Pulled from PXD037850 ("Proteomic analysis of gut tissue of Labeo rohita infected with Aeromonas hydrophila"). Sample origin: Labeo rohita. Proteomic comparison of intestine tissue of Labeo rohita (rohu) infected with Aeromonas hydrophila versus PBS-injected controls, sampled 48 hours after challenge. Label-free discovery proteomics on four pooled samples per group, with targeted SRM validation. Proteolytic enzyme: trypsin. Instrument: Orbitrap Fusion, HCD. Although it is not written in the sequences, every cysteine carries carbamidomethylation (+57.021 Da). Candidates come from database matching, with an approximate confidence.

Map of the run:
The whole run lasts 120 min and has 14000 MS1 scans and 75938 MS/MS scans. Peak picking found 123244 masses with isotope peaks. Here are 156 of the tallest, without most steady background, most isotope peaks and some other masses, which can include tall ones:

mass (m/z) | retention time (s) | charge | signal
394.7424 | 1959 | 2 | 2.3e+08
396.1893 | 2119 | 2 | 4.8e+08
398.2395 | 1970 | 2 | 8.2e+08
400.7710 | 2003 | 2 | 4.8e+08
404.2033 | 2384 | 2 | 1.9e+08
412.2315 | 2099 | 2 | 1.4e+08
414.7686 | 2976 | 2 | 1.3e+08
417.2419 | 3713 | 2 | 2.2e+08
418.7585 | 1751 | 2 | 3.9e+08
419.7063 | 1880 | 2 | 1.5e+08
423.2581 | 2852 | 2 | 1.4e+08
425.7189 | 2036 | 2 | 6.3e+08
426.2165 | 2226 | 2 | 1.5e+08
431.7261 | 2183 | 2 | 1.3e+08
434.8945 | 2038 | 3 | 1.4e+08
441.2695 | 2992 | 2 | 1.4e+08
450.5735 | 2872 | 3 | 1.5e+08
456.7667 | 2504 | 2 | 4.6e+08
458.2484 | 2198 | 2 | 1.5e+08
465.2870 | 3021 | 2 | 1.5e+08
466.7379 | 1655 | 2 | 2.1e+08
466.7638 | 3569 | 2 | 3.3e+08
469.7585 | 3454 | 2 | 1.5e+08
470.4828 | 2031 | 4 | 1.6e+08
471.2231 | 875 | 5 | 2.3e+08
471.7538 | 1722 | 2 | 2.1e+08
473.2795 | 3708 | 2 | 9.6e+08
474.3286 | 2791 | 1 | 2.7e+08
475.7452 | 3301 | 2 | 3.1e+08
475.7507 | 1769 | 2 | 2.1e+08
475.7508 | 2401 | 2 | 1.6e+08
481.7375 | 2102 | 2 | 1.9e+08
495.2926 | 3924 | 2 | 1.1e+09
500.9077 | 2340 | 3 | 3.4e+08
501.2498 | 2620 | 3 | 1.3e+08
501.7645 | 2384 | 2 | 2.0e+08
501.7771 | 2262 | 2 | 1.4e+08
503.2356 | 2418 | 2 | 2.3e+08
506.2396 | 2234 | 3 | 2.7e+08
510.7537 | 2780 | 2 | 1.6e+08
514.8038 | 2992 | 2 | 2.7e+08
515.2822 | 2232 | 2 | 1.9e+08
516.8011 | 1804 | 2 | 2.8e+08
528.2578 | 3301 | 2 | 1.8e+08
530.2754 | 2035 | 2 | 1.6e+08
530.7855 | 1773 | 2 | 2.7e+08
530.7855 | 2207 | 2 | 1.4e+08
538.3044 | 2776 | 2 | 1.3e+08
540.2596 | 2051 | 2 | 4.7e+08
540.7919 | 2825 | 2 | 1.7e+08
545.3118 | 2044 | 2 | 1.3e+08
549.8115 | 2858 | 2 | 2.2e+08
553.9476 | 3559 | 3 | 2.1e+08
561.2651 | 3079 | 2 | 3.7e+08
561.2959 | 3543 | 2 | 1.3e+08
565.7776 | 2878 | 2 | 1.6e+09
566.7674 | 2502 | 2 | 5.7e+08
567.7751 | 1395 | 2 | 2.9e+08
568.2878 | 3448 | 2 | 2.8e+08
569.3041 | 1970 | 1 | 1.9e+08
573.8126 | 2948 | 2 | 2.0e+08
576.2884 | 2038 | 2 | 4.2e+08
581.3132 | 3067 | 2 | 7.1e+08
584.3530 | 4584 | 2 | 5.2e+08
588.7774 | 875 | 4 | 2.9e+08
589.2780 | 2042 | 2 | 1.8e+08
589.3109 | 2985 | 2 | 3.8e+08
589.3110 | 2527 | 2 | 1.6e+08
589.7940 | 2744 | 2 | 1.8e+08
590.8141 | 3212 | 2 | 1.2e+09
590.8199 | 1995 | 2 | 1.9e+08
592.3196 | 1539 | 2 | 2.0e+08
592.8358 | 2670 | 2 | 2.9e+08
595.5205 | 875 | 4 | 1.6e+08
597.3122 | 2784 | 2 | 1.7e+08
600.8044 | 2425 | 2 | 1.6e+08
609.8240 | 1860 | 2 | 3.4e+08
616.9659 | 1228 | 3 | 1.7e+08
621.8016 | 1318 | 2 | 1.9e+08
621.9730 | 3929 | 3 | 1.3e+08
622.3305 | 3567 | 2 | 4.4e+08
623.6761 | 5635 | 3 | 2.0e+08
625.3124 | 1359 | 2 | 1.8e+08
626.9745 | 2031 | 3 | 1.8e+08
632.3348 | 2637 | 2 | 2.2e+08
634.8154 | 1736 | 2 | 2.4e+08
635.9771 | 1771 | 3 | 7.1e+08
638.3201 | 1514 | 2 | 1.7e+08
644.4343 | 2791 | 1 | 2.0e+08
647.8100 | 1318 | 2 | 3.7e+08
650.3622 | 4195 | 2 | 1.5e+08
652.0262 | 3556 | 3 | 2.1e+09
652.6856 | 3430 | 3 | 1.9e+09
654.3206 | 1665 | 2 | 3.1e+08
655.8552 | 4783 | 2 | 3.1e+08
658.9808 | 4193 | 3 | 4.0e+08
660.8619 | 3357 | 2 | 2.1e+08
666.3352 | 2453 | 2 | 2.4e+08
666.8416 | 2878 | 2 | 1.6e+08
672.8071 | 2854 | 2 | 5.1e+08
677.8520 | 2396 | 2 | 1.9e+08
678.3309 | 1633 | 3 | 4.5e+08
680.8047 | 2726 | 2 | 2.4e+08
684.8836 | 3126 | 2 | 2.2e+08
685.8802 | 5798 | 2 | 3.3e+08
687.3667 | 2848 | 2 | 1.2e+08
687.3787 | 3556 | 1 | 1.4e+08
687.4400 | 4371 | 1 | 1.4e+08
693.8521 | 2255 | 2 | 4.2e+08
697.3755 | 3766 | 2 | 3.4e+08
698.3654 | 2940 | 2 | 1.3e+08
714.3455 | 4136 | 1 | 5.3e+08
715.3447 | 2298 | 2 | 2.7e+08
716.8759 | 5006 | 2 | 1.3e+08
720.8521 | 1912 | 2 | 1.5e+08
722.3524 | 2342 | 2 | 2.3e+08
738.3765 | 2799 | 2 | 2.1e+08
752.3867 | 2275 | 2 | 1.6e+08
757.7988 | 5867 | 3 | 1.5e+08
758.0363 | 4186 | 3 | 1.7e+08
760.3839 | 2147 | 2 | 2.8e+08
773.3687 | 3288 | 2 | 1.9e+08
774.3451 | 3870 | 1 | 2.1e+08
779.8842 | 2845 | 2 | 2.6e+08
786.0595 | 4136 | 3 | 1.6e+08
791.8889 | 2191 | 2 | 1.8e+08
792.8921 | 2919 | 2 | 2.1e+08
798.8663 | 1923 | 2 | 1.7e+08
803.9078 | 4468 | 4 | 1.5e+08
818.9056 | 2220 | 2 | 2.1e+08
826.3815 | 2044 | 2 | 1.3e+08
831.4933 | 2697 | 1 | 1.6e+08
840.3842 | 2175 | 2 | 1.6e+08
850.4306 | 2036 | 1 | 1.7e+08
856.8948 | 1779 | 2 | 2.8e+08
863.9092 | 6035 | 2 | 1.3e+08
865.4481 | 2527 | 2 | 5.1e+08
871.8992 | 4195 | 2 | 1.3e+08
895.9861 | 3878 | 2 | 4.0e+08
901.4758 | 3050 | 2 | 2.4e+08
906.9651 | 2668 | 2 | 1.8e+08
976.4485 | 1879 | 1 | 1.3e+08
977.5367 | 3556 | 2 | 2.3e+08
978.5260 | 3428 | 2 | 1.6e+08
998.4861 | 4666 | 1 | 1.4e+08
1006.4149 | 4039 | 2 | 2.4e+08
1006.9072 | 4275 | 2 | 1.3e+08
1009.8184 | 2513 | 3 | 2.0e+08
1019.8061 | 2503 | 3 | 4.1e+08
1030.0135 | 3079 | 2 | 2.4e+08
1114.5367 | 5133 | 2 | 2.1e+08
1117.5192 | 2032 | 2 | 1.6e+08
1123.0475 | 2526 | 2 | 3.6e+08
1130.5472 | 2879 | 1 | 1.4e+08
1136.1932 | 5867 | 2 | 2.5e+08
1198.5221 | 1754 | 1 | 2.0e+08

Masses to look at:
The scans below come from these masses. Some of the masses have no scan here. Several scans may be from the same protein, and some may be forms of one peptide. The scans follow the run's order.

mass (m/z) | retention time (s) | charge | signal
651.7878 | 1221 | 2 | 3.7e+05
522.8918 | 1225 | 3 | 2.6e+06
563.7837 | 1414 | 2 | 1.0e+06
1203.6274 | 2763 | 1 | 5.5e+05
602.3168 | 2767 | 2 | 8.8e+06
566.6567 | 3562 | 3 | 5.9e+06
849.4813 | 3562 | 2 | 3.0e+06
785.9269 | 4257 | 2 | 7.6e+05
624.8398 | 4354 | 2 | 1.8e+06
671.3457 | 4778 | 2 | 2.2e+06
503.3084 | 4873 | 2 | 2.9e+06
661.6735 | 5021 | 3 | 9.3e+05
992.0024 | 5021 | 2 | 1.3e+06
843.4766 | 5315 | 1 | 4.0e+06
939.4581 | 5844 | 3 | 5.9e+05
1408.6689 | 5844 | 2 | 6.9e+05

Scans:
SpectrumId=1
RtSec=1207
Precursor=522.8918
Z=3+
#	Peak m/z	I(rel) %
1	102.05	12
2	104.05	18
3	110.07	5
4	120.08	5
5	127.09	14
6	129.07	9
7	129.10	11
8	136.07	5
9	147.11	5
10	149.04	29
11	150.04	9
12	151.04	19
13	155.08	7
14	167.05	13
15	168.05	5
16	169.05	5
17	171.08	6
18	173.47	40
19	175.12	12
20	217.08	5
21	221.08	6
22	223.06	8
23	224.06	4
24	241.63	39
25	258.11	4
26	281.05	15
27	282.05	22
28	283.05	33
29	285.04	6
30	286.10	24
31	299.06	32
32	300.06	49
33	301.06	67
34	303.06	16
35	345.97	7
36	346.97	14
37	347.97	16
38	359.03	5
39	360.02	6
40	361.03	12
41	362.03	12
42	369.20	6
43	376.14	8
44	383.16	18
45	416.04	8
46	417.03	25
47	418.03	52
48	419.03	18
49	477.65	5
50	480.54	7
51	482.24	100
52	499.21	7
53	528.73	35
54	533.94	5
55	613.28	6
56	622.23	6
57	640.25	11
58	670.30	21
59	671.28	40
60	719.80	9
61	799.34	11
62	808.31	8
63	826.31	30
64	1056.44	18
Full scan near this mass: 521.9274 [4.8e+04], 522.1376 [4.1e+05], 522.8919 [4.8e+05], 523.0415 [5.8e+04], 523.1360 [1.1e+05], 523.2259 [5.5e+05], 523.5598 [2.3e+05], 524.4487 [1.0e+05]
What each peak is:
| m/z | ion |
|---|---|
| 175.12 | y1 +R |
| 369.20 | y3 +GH |
| 482.24 | y4 +P[Oxidation] |
| 241.63 | y4 2+ |
| 613.28 | y5 +M |
| 670.30 | y6 +G |
| 1056.44 | y10 |
| 528.73 | y10 2+ |
| 671.28 | y13 2+ +P[Oxidation]GD |
| 719.80 | y14 2+ +P |
| 499.21 | y15 3+ +G |
| 129.07 | b2 +AG |
| 258.11 | int. P[Oxidation]GS |
| 286.10 | int. P[Oxidation]GD |
| 383.16 | int. PP[Oxidation]GD |
| 102.05 | immonium E |
| 104.05 | immonium M |
| 110.07 | immonium H |
Proposed sequence: AGPP[Oxidation]GDP[Oxidation]GSEGMP[Oxidation]GHR (0.70)
Source protein: Collagen alpha-6(VI) chain (H4Q32_017381, A0ABQ8LZM1), if the peptide is right

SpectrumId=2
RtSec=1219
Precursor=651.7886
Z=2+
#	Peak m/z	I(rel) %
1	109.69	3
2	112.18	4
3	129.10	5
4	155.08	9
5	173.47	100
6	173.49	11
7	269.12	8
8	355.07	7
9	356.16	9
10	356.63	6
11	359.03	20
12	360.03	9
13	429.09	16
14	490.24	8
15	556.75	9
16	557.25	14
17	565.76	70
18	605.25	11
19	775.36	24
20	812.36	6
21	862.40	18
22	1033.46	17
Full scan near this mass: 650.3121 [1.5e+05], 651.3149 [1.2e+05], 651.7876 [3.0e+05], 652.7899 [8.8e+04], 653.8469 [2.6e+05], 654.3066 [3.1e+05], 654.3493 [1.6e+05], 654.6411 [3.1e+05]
What each peak is:
| m/z | ion |
|---|---|
| 775.36 | y7 |
| 862.40 | y8 +S |
| 1033.46 | y10 +GN |
| 565.76 | y11 2+ +P |
| 556.75 | y11-H2O 2+ |
| 557.25 | y11-NH3 2+ |
| 155.08 | int. PG |
| 269.12 | int. PGN |
| 356.16 | int. PGNS |
Proposed sequence: GDPGNSGIDNNSR (0.90)
Source protein: Collagen alpha-6(VI) chain (H4Q32_017381, A0ABQ8LZM1)

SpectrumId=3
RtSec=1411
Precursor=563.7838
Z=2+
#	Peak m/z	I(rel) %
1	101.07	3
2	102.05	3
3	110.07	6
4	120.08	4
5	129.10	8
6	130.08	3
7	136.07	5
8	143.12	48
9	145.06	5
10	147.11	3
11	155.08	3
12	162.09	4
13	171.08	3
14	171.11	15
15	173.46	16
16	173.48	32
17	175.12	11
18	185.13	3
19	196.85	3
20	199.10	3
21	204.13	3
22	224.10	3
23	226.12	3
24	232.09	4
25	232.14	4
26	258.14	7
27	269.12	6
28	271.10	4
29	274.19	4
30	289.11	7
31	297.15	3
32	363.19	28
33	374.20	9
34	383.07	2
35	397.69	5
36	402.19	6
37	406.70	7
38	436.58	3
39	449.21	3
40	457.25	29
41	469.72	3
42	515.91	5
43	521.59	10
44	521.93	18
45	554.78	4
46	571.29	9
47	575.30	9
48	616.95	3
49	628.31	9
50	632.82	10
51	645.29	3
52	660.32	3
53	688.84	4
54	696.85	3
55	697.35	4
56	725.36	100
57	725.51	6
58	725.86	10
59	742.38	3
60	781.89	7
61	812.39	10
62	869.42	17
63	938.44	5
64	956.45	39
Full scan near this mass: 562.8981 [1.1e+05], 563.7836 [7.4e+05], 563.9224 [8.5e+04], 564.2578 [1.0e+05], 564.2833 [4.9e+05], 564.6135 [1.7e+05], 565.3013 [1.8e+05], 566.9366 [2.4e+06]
What each peak is:
| m/z | ion |
|---|---|
| 175.12 | y1 +R |
| 457.25 | y4 +PGQ |
| 571.29 | y5 +N |
| 628.31 | y6 +G |
| 725.36 | y7 +P |
| 363.19 | y7 2+ |
| 812.39 | y8 +S |
| 406.70 | y8 2+ |
| 869.42 | y9 +G |
| 956.45 | y10 +S |
| 171.11 | b2 +GI |
| 258.14 | b3 +S |
| 402.19 | b5 +GS |
| 397.69 | y8-H2O 2+ |
| 938.44 | y10-H2O |
| 469.72 | y10-H2O 2+ |
| 297.15 | b4-H2O |
| 143.12 | a2 |
| 374.20 | a5 |
| 554.78 | precursor-H2O 2+ |
| 145.06 | int. SG |
| 155.08 | int. PG |
| 232.09 | int. SGS |
| 269.12 | int. PGN |
| 101.07 | immonium Q |
Proposed sequence: GISGSPGNPGQR (0.99)
Source protein: Collagen alpha-6(VI) chain (H4Q32_017381, A0ABQ8LZM1)

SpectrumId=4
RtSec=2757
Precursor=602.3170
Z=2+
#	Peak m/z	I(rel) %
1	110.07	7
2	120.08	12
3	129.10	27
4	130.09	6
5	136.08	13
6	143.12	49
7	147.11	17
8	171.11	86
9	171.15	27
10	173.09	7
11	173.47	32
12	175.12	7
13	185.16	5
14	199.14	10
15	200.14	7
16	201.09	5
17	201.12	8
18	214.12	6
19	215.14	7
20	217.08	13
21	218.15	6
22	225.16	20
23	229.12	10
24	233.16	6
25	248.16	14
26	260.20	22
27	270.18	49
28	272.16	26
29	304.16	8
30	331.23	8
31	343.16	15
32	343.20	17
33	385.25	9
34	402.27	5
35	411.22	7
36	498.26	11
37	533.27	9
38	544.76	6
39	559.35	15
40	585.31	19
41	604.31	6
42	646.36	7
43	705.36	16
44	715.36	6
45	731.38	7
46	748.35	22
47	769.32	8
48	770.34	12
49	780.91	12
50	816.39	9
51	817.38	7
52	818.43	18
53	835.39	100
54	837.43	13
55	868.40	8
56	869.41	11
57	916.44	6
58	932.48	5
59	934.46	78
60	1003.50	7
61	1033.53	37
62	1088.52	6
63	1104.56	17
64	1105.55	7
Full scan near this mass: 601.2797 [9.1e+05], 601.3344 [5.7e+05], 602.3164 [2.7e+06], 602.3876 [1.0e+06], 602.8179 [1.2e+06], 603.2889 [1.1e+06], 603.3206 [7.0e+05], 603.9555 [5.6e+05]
What each peak is:
| m/z | ion |
|---|---|
| 147.11 | y1 +K |
| 248.16 | y2 +T |
| 411.22 | y3 +Y |
| 498.26 | y4 +S |
| 748.35 | y6 +YS |
| 835.39 | y7 +S |
| 934.46 | y8 +V |
| 1033.53 | y9 +V |
| 1104.56 | y10 +A |
| 171.11 | b2 +VA |
| 270.18 | b3 +V |
| 129.10 | y1-H2O |
| 130.09 | y1-NH3 |
| 817.38 | y7-H2O |
| 916.44 | y8-H2O |
| 143.12 | a2 |
| 171.15 | int. VV-CO |
| 199.14 | int. VV |
| 136.08 | immonium Y |
Proposed sequence: VAVVSYSSYTK (0.99)
Source protein: Collagen alpha-6(VI) chain (H4Q32_017381, A0ABQ8LZM1)

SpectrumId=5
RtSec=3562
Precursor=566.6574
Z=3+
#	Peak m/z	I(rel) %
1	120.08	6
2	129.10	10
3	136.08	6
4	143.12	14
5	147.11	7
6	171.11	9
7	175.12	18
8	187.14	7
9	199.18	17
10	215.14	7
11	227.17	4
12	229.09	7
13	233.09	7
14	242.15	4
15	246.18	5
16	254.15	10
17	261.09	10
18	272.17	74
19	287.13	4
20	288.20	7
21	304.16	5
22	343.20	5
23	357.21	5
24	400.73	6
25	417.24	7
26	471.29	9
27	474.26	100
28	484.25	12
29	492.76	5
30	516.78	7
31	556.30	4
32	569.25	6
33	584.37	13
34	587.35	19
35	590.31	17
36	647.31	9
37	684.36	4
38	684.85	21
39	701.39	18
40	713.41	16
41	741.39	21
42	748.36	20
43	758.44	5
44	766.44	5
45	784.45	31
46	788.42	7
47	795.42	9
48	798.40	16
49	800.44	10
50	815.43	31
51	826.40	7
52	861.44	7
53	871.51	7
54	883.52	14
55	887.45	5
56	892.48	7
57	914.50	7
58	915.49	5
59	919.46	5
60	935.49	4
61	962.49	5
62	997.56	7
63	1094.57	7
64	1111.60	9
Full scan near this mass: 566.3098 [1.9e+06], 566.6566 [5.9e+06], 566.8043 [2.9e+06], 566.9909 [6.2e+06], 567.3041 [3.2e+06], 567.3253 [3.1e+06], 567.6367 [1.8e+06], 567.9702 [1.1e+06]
What each peak is:
| m/z | ion |
|---|---|
| 175.12 | y1 +R |
| 304.16 | y2 +E |
| 417.24 | y3 +L |
| 474.26 | y4 +G |
| 587.35 | y5 +I |
| 701.39 | y6 +N |
| 815.43 | y7 +N |
| 914.50 | y8 +V |
| 471.29 | b4 |
| 584.37 | b5 +I |
| 713.41 | b6 +E |
| 357.21 | b6 2+ |
| 784.45 | b7 +A |
| 883.52 | b8 +V |
| 997.56 | b9 +N |
| 1111.60 | b10 +N |
| 556.30 | b10 2+ |
| 287.13 | y2-NH3 |
| 684.36 | y6-NH3 |
| 798.40 | y7-NH3 |
| 766.44 | b7-H2O |
| 1094.57 | b10-NH3 |
| 143.12 | int. AV-CO |
| 171.11 | int. AV |
| 199.18 | int. LI-CO |
| 227.17 | int. LI |
| 229.09 | int. NN |
| 242.15 | int. QL |
| 343.20 | int. TQL |
Proposed sequence: KTQLIEAVNNIGLER (0.99)
Source protein: Collagen alpha-6(VI) chain (H4Q32_017381, A0ABQ8LZM1)

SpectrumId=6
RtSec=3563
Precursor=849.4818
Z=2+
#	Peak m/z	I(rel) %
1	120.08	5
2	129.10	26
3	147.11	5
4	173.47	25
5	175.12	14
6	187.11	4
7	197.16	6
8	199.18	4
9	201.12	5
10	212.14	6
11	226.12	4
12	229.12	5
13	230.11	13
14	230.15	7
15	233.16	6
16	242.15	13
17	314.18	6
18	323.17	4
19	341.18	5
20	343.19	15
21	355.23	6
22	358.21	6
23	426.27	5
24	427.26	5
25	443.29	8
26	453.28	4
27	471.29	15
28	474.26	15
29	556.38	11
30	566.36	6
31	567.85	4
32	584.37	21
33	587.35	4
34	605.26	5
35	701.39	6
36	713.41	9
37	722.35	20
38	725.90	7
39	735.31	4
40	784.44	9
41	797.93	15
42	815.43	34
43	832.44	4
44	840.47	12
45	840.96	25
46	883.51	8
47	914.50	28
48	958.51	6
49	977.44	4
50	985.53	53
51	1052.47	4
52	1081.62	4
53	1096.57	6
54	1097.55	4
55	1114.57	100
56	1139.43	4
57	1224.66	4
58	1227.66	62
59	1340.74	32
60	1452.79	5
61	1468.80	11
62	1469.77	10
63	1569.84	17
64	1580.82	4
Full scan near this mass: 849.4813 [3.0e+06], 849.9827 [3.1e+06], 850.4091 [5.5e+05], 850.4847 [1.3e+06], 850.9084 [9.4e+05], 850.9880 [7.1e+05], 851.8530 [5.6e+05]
Same neutral mass as scan 5, in a different charge state and at about the same time. The peaks in common include scan 5's b7, b8, y1, y4, y5, y6, y7 and y8.
What each peak is:
| m/z | ion |
|---|---|
| 175.12 | y1 +R |
| 474.26 | y4 +GLE |
| 587.35 | y5 +I |
| 701.39 | y6 +N |
| 815.43 | y7 +N |
| 914.50 | y8 +V |
| 985.53 | y9 +A |
| 1114.57 | y10 +E |
| 1227.66 | y11 +I |
| 1340.74 | y12 +L |
| 1468.80 | y13 +Q |
| 1569.84 | y14 +T |
| 230.15 | b2 +KT |
| 358.21 | b3 +Q |
| 471.29 | b4 +L |
| 584.37 | b5 +I |
| 713.41 | b6 +E |
| 784.44 | b7 +A |
| 883.51 | b8 +V |
| 1096.57 | y10-H2O |
| 1097.55 | y10-NH3 |
| 725.90 | y13-H2O 2+ |
| 212.14 | b2-H2O |
| 341.18 | b3-NH3 |
| 453.28 | b4-H2O |
| 566.36 | b5-H2O |
| 443.29 | a4 |
| 556.38 | a5 |
| 840.47 | precursor-H2O 2+ |
| 840.96 | precursor-NH3 2+ |
| 230.11 | int. TQ |
| 242.15 | int. QL |
| 343.19 | int. TQL |
| 355.23 | int. QLI |
Proposed sequence: KTQLIEAVNNIGLER (0.99)
Source protein: Collagen alpha-6(VI) chain (H4Q32_017381, A0ABQ8LZM1)

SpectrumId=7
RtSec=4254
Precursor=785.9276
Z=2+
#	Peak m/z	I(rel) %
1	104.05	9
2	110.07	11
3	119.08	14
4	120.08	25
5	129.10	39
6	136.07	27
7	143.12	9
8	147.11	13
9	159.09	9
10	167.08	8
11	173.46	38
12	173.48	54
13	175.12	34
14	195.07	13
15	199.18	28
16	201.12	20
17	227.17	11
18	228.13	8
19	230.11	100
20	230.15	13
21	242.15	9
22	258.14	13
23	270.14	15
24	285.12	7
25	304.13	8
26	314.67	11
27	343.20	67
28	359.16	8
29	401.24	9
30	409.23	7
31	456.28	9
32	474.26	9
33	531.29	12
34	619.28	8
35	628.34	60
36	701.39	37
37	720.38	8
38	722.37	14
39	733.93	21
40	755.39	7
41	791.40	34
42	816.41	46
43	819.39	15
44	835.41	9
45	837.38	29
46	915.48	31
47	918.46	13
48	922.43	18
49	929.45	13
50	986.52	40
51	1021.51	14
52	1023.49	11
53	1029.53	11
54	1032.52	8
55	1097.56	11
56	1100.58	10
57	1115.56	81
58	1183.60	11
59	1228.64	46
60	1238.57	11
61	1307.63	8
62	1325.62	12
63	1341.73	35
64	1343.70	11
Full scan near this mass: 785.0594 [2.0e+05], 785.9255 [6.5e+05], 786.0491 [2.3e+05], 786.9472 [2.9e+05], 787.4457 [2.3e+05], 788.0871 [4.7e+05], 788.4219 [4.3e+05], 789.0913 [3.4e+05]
Relative to scan 6, this peptide measures about 127.11 Da lighter. The peaks in common include scan 6's y1, y4 and y6.
What each peak is:
| m/z | ion |
|---|---|
| 175.12 | y1 +R |
| 474.26 | y4 +GLE |
| 701.39 | y6 +NI |
| 816.41 | y7 +N[Deamidated] |
| 915.48 | y8 +V |
| 986.52 | y9 +A |
| 1115.56 | y10 +E |
| 1228.64 | y11 +I |
| 1341.73 | y12 +L |
| 230.11 | b2 +TQ |
| 343.20 | b3 +L |
| 456.28 | b4 +I |
| 1097.56 | y10-H2O |
| 199.18 | int. LI-CO |
| 227.17 | int. LI |
| 228.13 | int. NI |
| 242.15 | int. QL |
Proposed sequence: TQLIEAVN[Deamidated]NIGLER (0.98)
Source protein: Collagen alpha-6(VI) chain (H4Q32_017381, A0ABQ8LZM1)

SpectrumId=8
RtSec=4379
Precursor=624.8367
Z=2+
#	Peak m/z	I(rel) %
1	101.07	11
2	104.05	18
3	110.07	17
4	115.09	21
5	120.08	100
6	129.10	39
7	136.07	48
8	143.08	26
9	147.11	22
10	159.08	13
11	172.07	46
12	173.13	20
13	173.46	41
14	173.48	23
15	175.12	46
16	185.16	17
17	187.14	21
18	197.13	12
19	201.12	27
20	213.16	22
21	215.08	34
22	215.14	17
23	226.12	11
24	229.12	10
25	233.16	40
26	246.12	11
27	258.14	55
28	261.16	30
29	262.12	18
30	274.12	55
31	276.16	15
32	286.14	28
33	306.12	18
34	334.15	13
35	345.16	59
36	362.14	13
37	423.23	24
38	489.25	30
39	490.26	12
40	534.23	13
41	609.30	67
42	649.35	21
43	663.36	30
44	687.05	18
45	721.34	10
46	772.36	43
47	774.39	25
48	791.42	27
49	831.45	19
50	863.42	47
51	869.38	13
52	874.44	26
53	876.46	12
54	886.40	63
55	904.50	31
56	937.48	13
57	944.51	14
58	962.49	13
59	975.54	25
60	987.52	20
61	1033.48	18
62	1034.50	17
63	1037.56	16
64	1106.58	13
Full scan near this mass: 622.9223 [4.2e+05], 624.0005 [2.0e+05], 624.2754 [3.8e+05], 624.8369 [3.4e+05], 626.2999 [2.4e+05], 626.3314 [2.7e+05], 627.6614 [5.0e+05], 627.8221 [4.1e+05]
What each peak is:
| m/z | ion |
|---|---|
| 147.11 | y1 +K |
| 663.36 | y6 |
| 791.42 | y7 +Q |
| 904.50 | y8 +L |
| 975.54 | y9 +A |
| 1106.58 | y10 +M |
| 143.08 | b1 +[Carbamyl]-V |
| 274.12 | b2 +M |
| 345.16 | b3 +A |
| 129.10 | y1-H2O |
| 115.09 | a1 |
| 246.12 | a2 |
| 101.07 | immonium Q |
| 104.05 | immonium M |
Proposed sequence: [Carbamyl]-VMALQTSQSLK (0.85)
Source protein: Collagen alpha-6(VI) chain (H4Q32_017381, A0ABQ8LZM1)

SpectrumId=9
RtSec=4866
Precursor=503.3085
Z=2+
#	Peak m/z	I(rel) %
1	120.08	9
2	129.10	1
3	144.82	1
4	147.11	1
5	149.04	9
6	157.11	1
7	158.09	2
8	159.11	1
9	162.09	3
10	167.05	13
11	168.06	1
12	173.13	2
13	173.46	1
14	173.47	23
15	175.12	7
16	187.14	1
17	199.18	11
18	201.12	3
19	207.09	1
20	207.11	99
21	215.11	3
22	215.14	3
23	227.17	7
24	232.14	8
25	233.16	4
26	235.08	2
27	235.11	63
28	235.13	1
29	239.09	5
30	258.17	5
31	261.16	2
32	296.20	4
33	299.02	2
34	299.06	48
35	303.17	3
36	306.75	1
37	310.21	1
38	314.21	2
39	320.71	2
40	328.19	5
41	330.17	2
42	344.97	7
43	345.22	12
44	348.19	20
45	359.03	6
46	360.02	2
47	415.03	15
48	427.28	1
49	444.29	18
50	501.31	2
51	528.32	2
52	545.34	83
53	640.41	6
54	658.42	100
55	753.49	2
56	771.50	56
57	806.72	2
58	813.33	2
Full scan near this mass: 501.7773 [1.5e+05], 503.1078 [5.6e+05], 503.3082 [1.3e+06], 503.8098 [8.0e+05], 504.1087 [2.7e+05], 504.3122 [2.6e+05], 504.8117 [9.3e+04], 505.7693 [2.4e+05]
What each peak is:
| m/z | ion |
|---|---|
| 175.12 | y1 +R |
| 232.14 | y2 +G |
| 345.22 | y3 +L |
| 444.29 | y4 +V |
| 545.34 | y5 +T |
| 658.42 | y6 +L |
| 771.50 | y7 +I |
| 235.11 | b2 +SF |
| 348.19 | b3 +I |
| 157.11 | y1-H2O |
| 158.09 | y1-NH3 |
| 215.11 | y2-NH3 |
| 328.19 | y3-NH3 |
| 640.41 | y6-H2O |
| 320.71 | y6-H2O 2+ |
| 753.49 | y7-H2O |
| 330.17 | b3-H2O |
| 207.11 | a2 |
| 173.13 | int. TV-CO |
| 187.14 | int. LT-CO |
| 199.18 | int. IL-CO |
| 201.12 | int. TV |
| 215.14 | int. LT |
| 227.17 | int. IL |
| 233.16 | int. FI-CO |
| 261.16 | int. FI |
| 296.20 | int. LTV-H2O |
| 314.21 | int. LTV |
| 120.08 | immonium F |
Proposed sequence: SFILTVLGR (0.99)
Source protein: Collagen alpha-6(VI) chain (H4Q32_017381, A0ABQ8LZM1)

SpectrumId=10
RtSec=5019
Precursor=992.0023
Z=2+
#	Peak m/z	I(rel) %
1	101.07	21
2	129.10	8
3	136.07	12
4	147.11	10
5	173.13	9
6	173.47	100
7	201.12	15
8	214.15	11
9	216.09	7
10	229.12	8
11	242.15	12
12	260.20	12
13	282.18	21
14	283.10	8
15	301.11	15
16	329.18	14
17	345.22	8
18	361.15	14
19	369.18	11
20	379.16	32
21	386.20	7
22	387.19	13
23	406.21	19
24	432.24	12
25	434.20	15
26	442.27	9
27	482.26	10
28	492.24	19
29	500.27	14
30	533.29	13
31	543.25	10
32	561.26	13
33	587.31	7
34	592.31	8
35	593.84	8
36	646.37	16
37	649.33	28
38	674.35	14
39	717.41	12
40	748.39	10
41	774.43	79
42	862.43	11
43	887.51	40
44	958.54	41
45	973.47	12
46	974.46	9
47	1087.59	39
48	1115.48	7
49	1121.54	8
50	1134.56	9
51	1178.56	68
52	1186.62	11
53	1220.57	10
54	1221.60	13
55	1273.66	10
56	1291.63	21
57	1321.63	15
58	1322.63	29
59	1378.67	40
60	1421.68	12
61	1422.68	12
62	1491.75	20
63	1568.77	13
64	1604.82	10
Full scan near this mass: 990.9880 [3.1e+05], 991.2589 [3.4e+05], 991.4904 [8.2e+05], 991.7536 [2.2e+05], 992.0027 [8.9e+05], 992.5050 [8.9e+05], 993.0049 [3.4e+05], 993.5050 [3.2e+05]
What each peak is:
| m/z | ion |
|---|---|
| 147.11 | y1 +K |
| 406.21 | y3 +MQ |
| 592.31 | y5 +SV |
| 649.33 | y6 +G |
| 748.39 | y7 +V |
| 862.43 | y8 +N |
| 1121.54 | y10 +MQ |
| 561.26 | y10 2+ |
| 1178.56 | y11 +G |
| 1291.63 | y12 +I |
| 1378.67 | y13 +S |
| 1491.75 | y14 +L |
| 1604.82 | y15 +L |
| 379.16 | b3 +YSQ |
| 492.24 | b4 +L |
| 129.10 | y1-H2O |
| 973.47 | y9-NH3 |
| 361.15 | b3-H2O |
| 587.31 | b5-H2O |
| 674.35 | b6-H2O |
| 329.18 | int. SQL |
| 442.27 | int. SQLL |
| 101.07 | immonium Q |
| 136.07 | immonium Y |
Proposed sequence: YSQLLSIGMQNVGSVMQK (0.99)
Source protein: Collagen alpha-6(VI) chain (H4Q32_017381, A0ABQ8LZM1)

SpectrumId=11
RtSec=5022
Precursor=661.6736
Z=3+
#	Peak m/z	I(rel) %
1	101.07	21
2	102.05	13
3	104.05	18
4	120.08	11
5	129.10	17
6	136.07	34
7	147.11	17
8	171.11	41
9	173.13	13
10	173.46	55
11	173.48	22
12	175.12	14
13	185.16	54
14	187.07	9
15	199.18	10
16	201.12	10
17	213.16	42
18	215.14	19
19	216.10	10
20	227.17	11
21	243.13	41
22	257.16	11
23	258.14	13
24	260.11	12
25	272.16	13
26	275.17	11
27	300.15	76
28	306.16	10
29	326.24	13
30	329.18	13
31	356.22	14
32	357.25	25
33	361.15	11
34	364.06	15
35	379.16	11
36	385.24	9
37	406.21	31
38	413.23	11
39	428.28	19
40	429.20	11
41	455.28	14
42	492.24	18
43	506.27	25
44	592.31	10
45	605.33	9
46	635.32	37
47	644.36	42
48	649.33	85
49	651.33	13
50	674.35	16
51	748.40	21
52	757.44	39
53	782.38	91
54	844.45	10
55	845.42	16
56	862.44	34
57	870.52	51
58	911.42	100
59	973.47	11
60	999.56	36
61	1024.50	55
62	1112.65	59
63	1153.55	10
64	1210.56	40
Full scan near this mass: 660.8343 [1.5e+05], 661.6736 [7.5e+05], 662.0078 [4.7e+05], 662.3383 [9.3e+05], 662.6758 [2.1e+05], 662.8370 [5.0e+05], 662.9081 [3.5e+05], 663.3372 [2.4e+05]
The same neutral mass as scan 10, at another charge and at about the same time. Shared peaks include scan 10's b3, b4, y1, y3, y5, y6, y7 and y8.
What each peak is:
| m/z | ion |
|---|---|
| 147.11 | y1 +K |
| 275.17 | y2 +Q |
| 406.21 | y3 +M |
| 592.31 | y5 +SV |
| 649.33 | y6 +G |
| 748.40 | y7 +V |
| 862.44 | y8 +N |
| 379.16 | b3 +YSQ |
| 492.24 | b4 +L |
| 605.33 | b5 +L |
| 129.10 | y1-H2O |
| 257.16 | y2-H2O |
| 258.14 | y2-NH3 |
| 845.42 | y8-NH3 |
| 973.47 | y9-NH3 |
| 361.15 | b3-H2O |
| 674.35 | b6-H2O |
| 844.45 | b8-H2O |
| 329.18 | int. SQL |
| 101.07 | immonium Q |
| 104.05 | immonium M |
| 136.07 | immonium Y |
Proposed sequence: YSQLLSIGMQNVGSVMQK (0.99)
Source protein: Collagen alpha-6(VI) chain (H4Q32_017381, A0ABQ8LZM1)
Another precursor seems to contribute: LGELEFESLMR (2+), giving b2 171.11, y1 175.12, b3 300.15, y2 306.16, b4 413.23, y4 506.27, y5 635.32, y6 782.38, y7 911.42, y8 1024.50, y9 1153.55, y10 1210.56

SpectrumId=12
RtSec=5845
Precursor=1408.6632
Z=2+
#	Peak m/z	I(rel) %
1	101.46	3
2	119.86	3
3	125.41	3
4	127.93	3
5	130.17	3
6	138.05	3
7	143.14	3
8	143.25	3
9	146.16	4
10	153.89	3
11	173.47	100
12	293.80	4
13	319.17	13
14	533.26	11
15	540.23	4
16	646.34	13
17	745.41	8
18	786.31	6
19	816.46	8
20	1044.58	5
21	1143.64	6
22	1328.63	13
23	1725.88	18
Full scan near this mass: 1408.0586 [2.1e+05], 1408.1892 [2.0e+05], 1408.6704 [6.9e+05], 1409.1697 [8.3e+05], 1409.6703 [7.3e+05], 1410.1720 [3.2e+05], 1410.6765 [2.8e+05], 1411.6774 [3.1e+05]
What each peak is:
| m/z | ion |
|---|---|
| 319.17 | y3 +GSR |
| 533.26 | y5 +VD |
| 646.34 | y6 +I |
| 745.41 | y7 +V |
| 816.46 | y8 +A |
| 1044.58 | y10 +DL |
| 1143.64 | y11 +V |
| 1725.88 | y16 |
| 786.31 | b7-H2O |
Proposed sequence: ECEGTNLESAPQELDVDLAVIVDGSR (0.90)
Source protein: Collagen alpha-6(VI) chain (H4Q32_017381, A0ABQ8LZM1)

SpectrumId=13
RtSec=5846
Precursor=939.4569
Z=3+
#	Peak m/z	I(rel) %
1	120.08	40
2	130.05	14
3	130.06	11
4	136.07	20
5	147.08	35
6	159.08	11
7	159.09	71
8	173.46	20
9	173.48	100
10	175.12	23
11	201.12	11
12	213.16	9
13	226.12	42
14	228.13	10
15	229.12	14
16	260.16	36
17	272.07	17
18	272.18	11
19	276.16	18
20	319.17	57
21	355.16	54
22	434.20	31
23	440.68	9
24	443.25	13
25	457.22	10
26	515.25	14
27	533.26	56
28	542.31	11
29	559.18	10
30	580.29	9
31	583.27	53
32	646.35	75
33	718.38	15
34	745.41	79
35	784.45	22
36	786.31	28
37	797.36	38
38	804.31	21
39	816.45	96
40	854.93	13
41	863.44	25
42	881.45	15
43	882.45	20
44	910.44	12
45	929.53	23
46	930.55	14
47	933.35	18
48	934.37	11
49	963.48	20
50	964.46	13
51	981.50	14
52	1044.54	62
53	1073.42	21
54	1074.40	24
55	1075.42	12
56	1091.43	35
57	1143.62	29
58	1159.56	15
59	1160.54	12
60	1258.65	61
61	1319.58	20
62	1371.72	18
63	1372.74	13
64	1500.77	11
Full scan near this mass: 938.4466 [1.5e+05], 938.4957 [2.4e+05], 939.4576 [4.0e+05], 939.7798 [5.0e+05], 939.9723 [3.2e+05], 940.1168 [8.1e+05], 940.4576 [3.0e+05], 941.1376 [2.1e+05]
Same neutral mass as scan 12, in a different charge state and at about the same time. The peaks in common include scan 12's y3, y5, y6, y7, y8 and y11.
What each peak is:
| m/z | ion |
|---|---|
| 175.12 | y1 +R |
| 319.17 | y3 +GS |
| 434.20 | y4 +D |
| 533.26 | y5 +V |
| 646.35 | y6 +I |
| 745.41 | y7 +V |
| 816.45 | y8 +A |
| 929.53 | y9 +L |
| 1044.54 | y10 +D |
| 1143.62 | y11 +V |
| 1258.65 | y12 +D |
| 1371.72 | y13 +L |
| 1500.77 | y14 +E |
| 863.44 | y16 2+ +PQ |
| 804.31 | b7 |
| 933.35 | b8 +E |
| 1091.43 | b10 +SA |
| 515.25 | y5-H2O |
| 854.93 | y16-NH3 2+ |
| 272.07 | b2-H2O |
| 559.18 | b5-H2O |
| 786.31 | b7-H2O |
| 1073.42 | b10-H2O |
| 1074.40 | b10-NH3 |
| 159.08 | int. GT |
| 201.12 | int. LD-CO |
| 213.16 | int. VI |
| 226.12 | int. PQ |
| 228.13 | int. NL |
| 229.12 | int. LD |
| 355.16 | int. PQE |
| 457.22 | int. ELDV |
| 583.27 | int. PQELD |
Proposed sequence: ECEGTNLESAPQELDVDLAVIVDGSR (0.90)
Source protein: Collagen alpha-6(VI) chain (H4Q32_017381, A0ABQ8LZM1)

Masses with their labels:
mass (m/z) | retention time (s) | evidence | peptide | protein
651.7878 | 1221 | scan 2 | GDPGNSGIDNNSR | Collagen alpha-6(VI) chain (A0ABQ8LZM1)
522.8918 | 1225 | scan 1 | AGPP[Oxidation]GDP[Oxidation]GSEGMP[Oxidation]GHR (uncertain) | Collagen alpha-6(VI) chain (A0ABQ8LZM1), if the peptide is right
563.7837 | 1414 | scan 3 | GISGSPGNPGQR | Collagen alpha-6(VI) chain (A0ABQ8LZM1)
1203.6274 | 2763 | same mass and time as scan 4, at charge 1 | VAVVSYSSYTK | Collagen alpha-6(VI) chain (A0ABQ8LZM1)
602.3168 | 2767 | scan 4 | VAVVSYSSYTK | Collagen alpha-6(VI) chain (A0ABQ8LZM1)
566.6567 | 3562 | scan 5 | KTQLIEAVNNIGLER | Collagen alpha-6(VI) chain (A0ABQ8LZM1)
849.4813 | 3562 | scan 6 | KTQLIEAVNNIGLER | Collagen alpha-6(VI) chain (A0ABQ8LZM1)
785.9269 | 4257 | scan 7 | TQLIEAVN[Deamidated]NIGLER | Collagen alpha-6(VI) chain (A0ABQ8LZM1)
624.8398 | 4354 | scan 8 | [Carbamyl]-VMALQTSQSLK | Collagen alpha-6(VI) chain (A0ABQ8LZM1)
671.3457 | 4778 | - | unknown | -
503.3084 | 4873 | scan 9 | SFILTVLGR | Collagen alpha-6(VI) chain (A0ABQ8LZM1)
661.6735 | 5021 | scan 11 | YSQLLSIGMQNVGSVMQK | Collagen alpha-6(VI) chain (A0ABQ8LZM1)
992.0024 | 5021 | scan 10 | YSQLLSIGMQNVGSVMQK | Collagen alpha-6(VI) chain (A0ABQ8LZM1)
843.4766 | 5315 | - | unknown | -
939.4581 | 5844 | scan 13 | ECEGTNLESAPQELDVDLAVIVDGSR | Collagen alpha-6(VI) chain (A0ABQ8LZM1)
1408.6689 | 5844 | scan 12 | ECEGTNLESAPQELDVDLAVIVDGSR | Collagen alpha-6(VI) chain (A0ABQ8LZM1)

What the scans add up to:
- Scans 2, 3, 4, 5, 6, 7, 8, 9, 10, 11, 12 and 13: 9 peptides of Collagen alpha-6(VI) chain (H4Q32_017381, A0ABQ8LZM1). These scans cover residues 1381-1391, 1422-1439, 1560-1571, 1575-1587, 1855-1865, 1876-1890, 1963-1971 and 1992-2017 of its 2437 residues. Scan 1 may belong here too.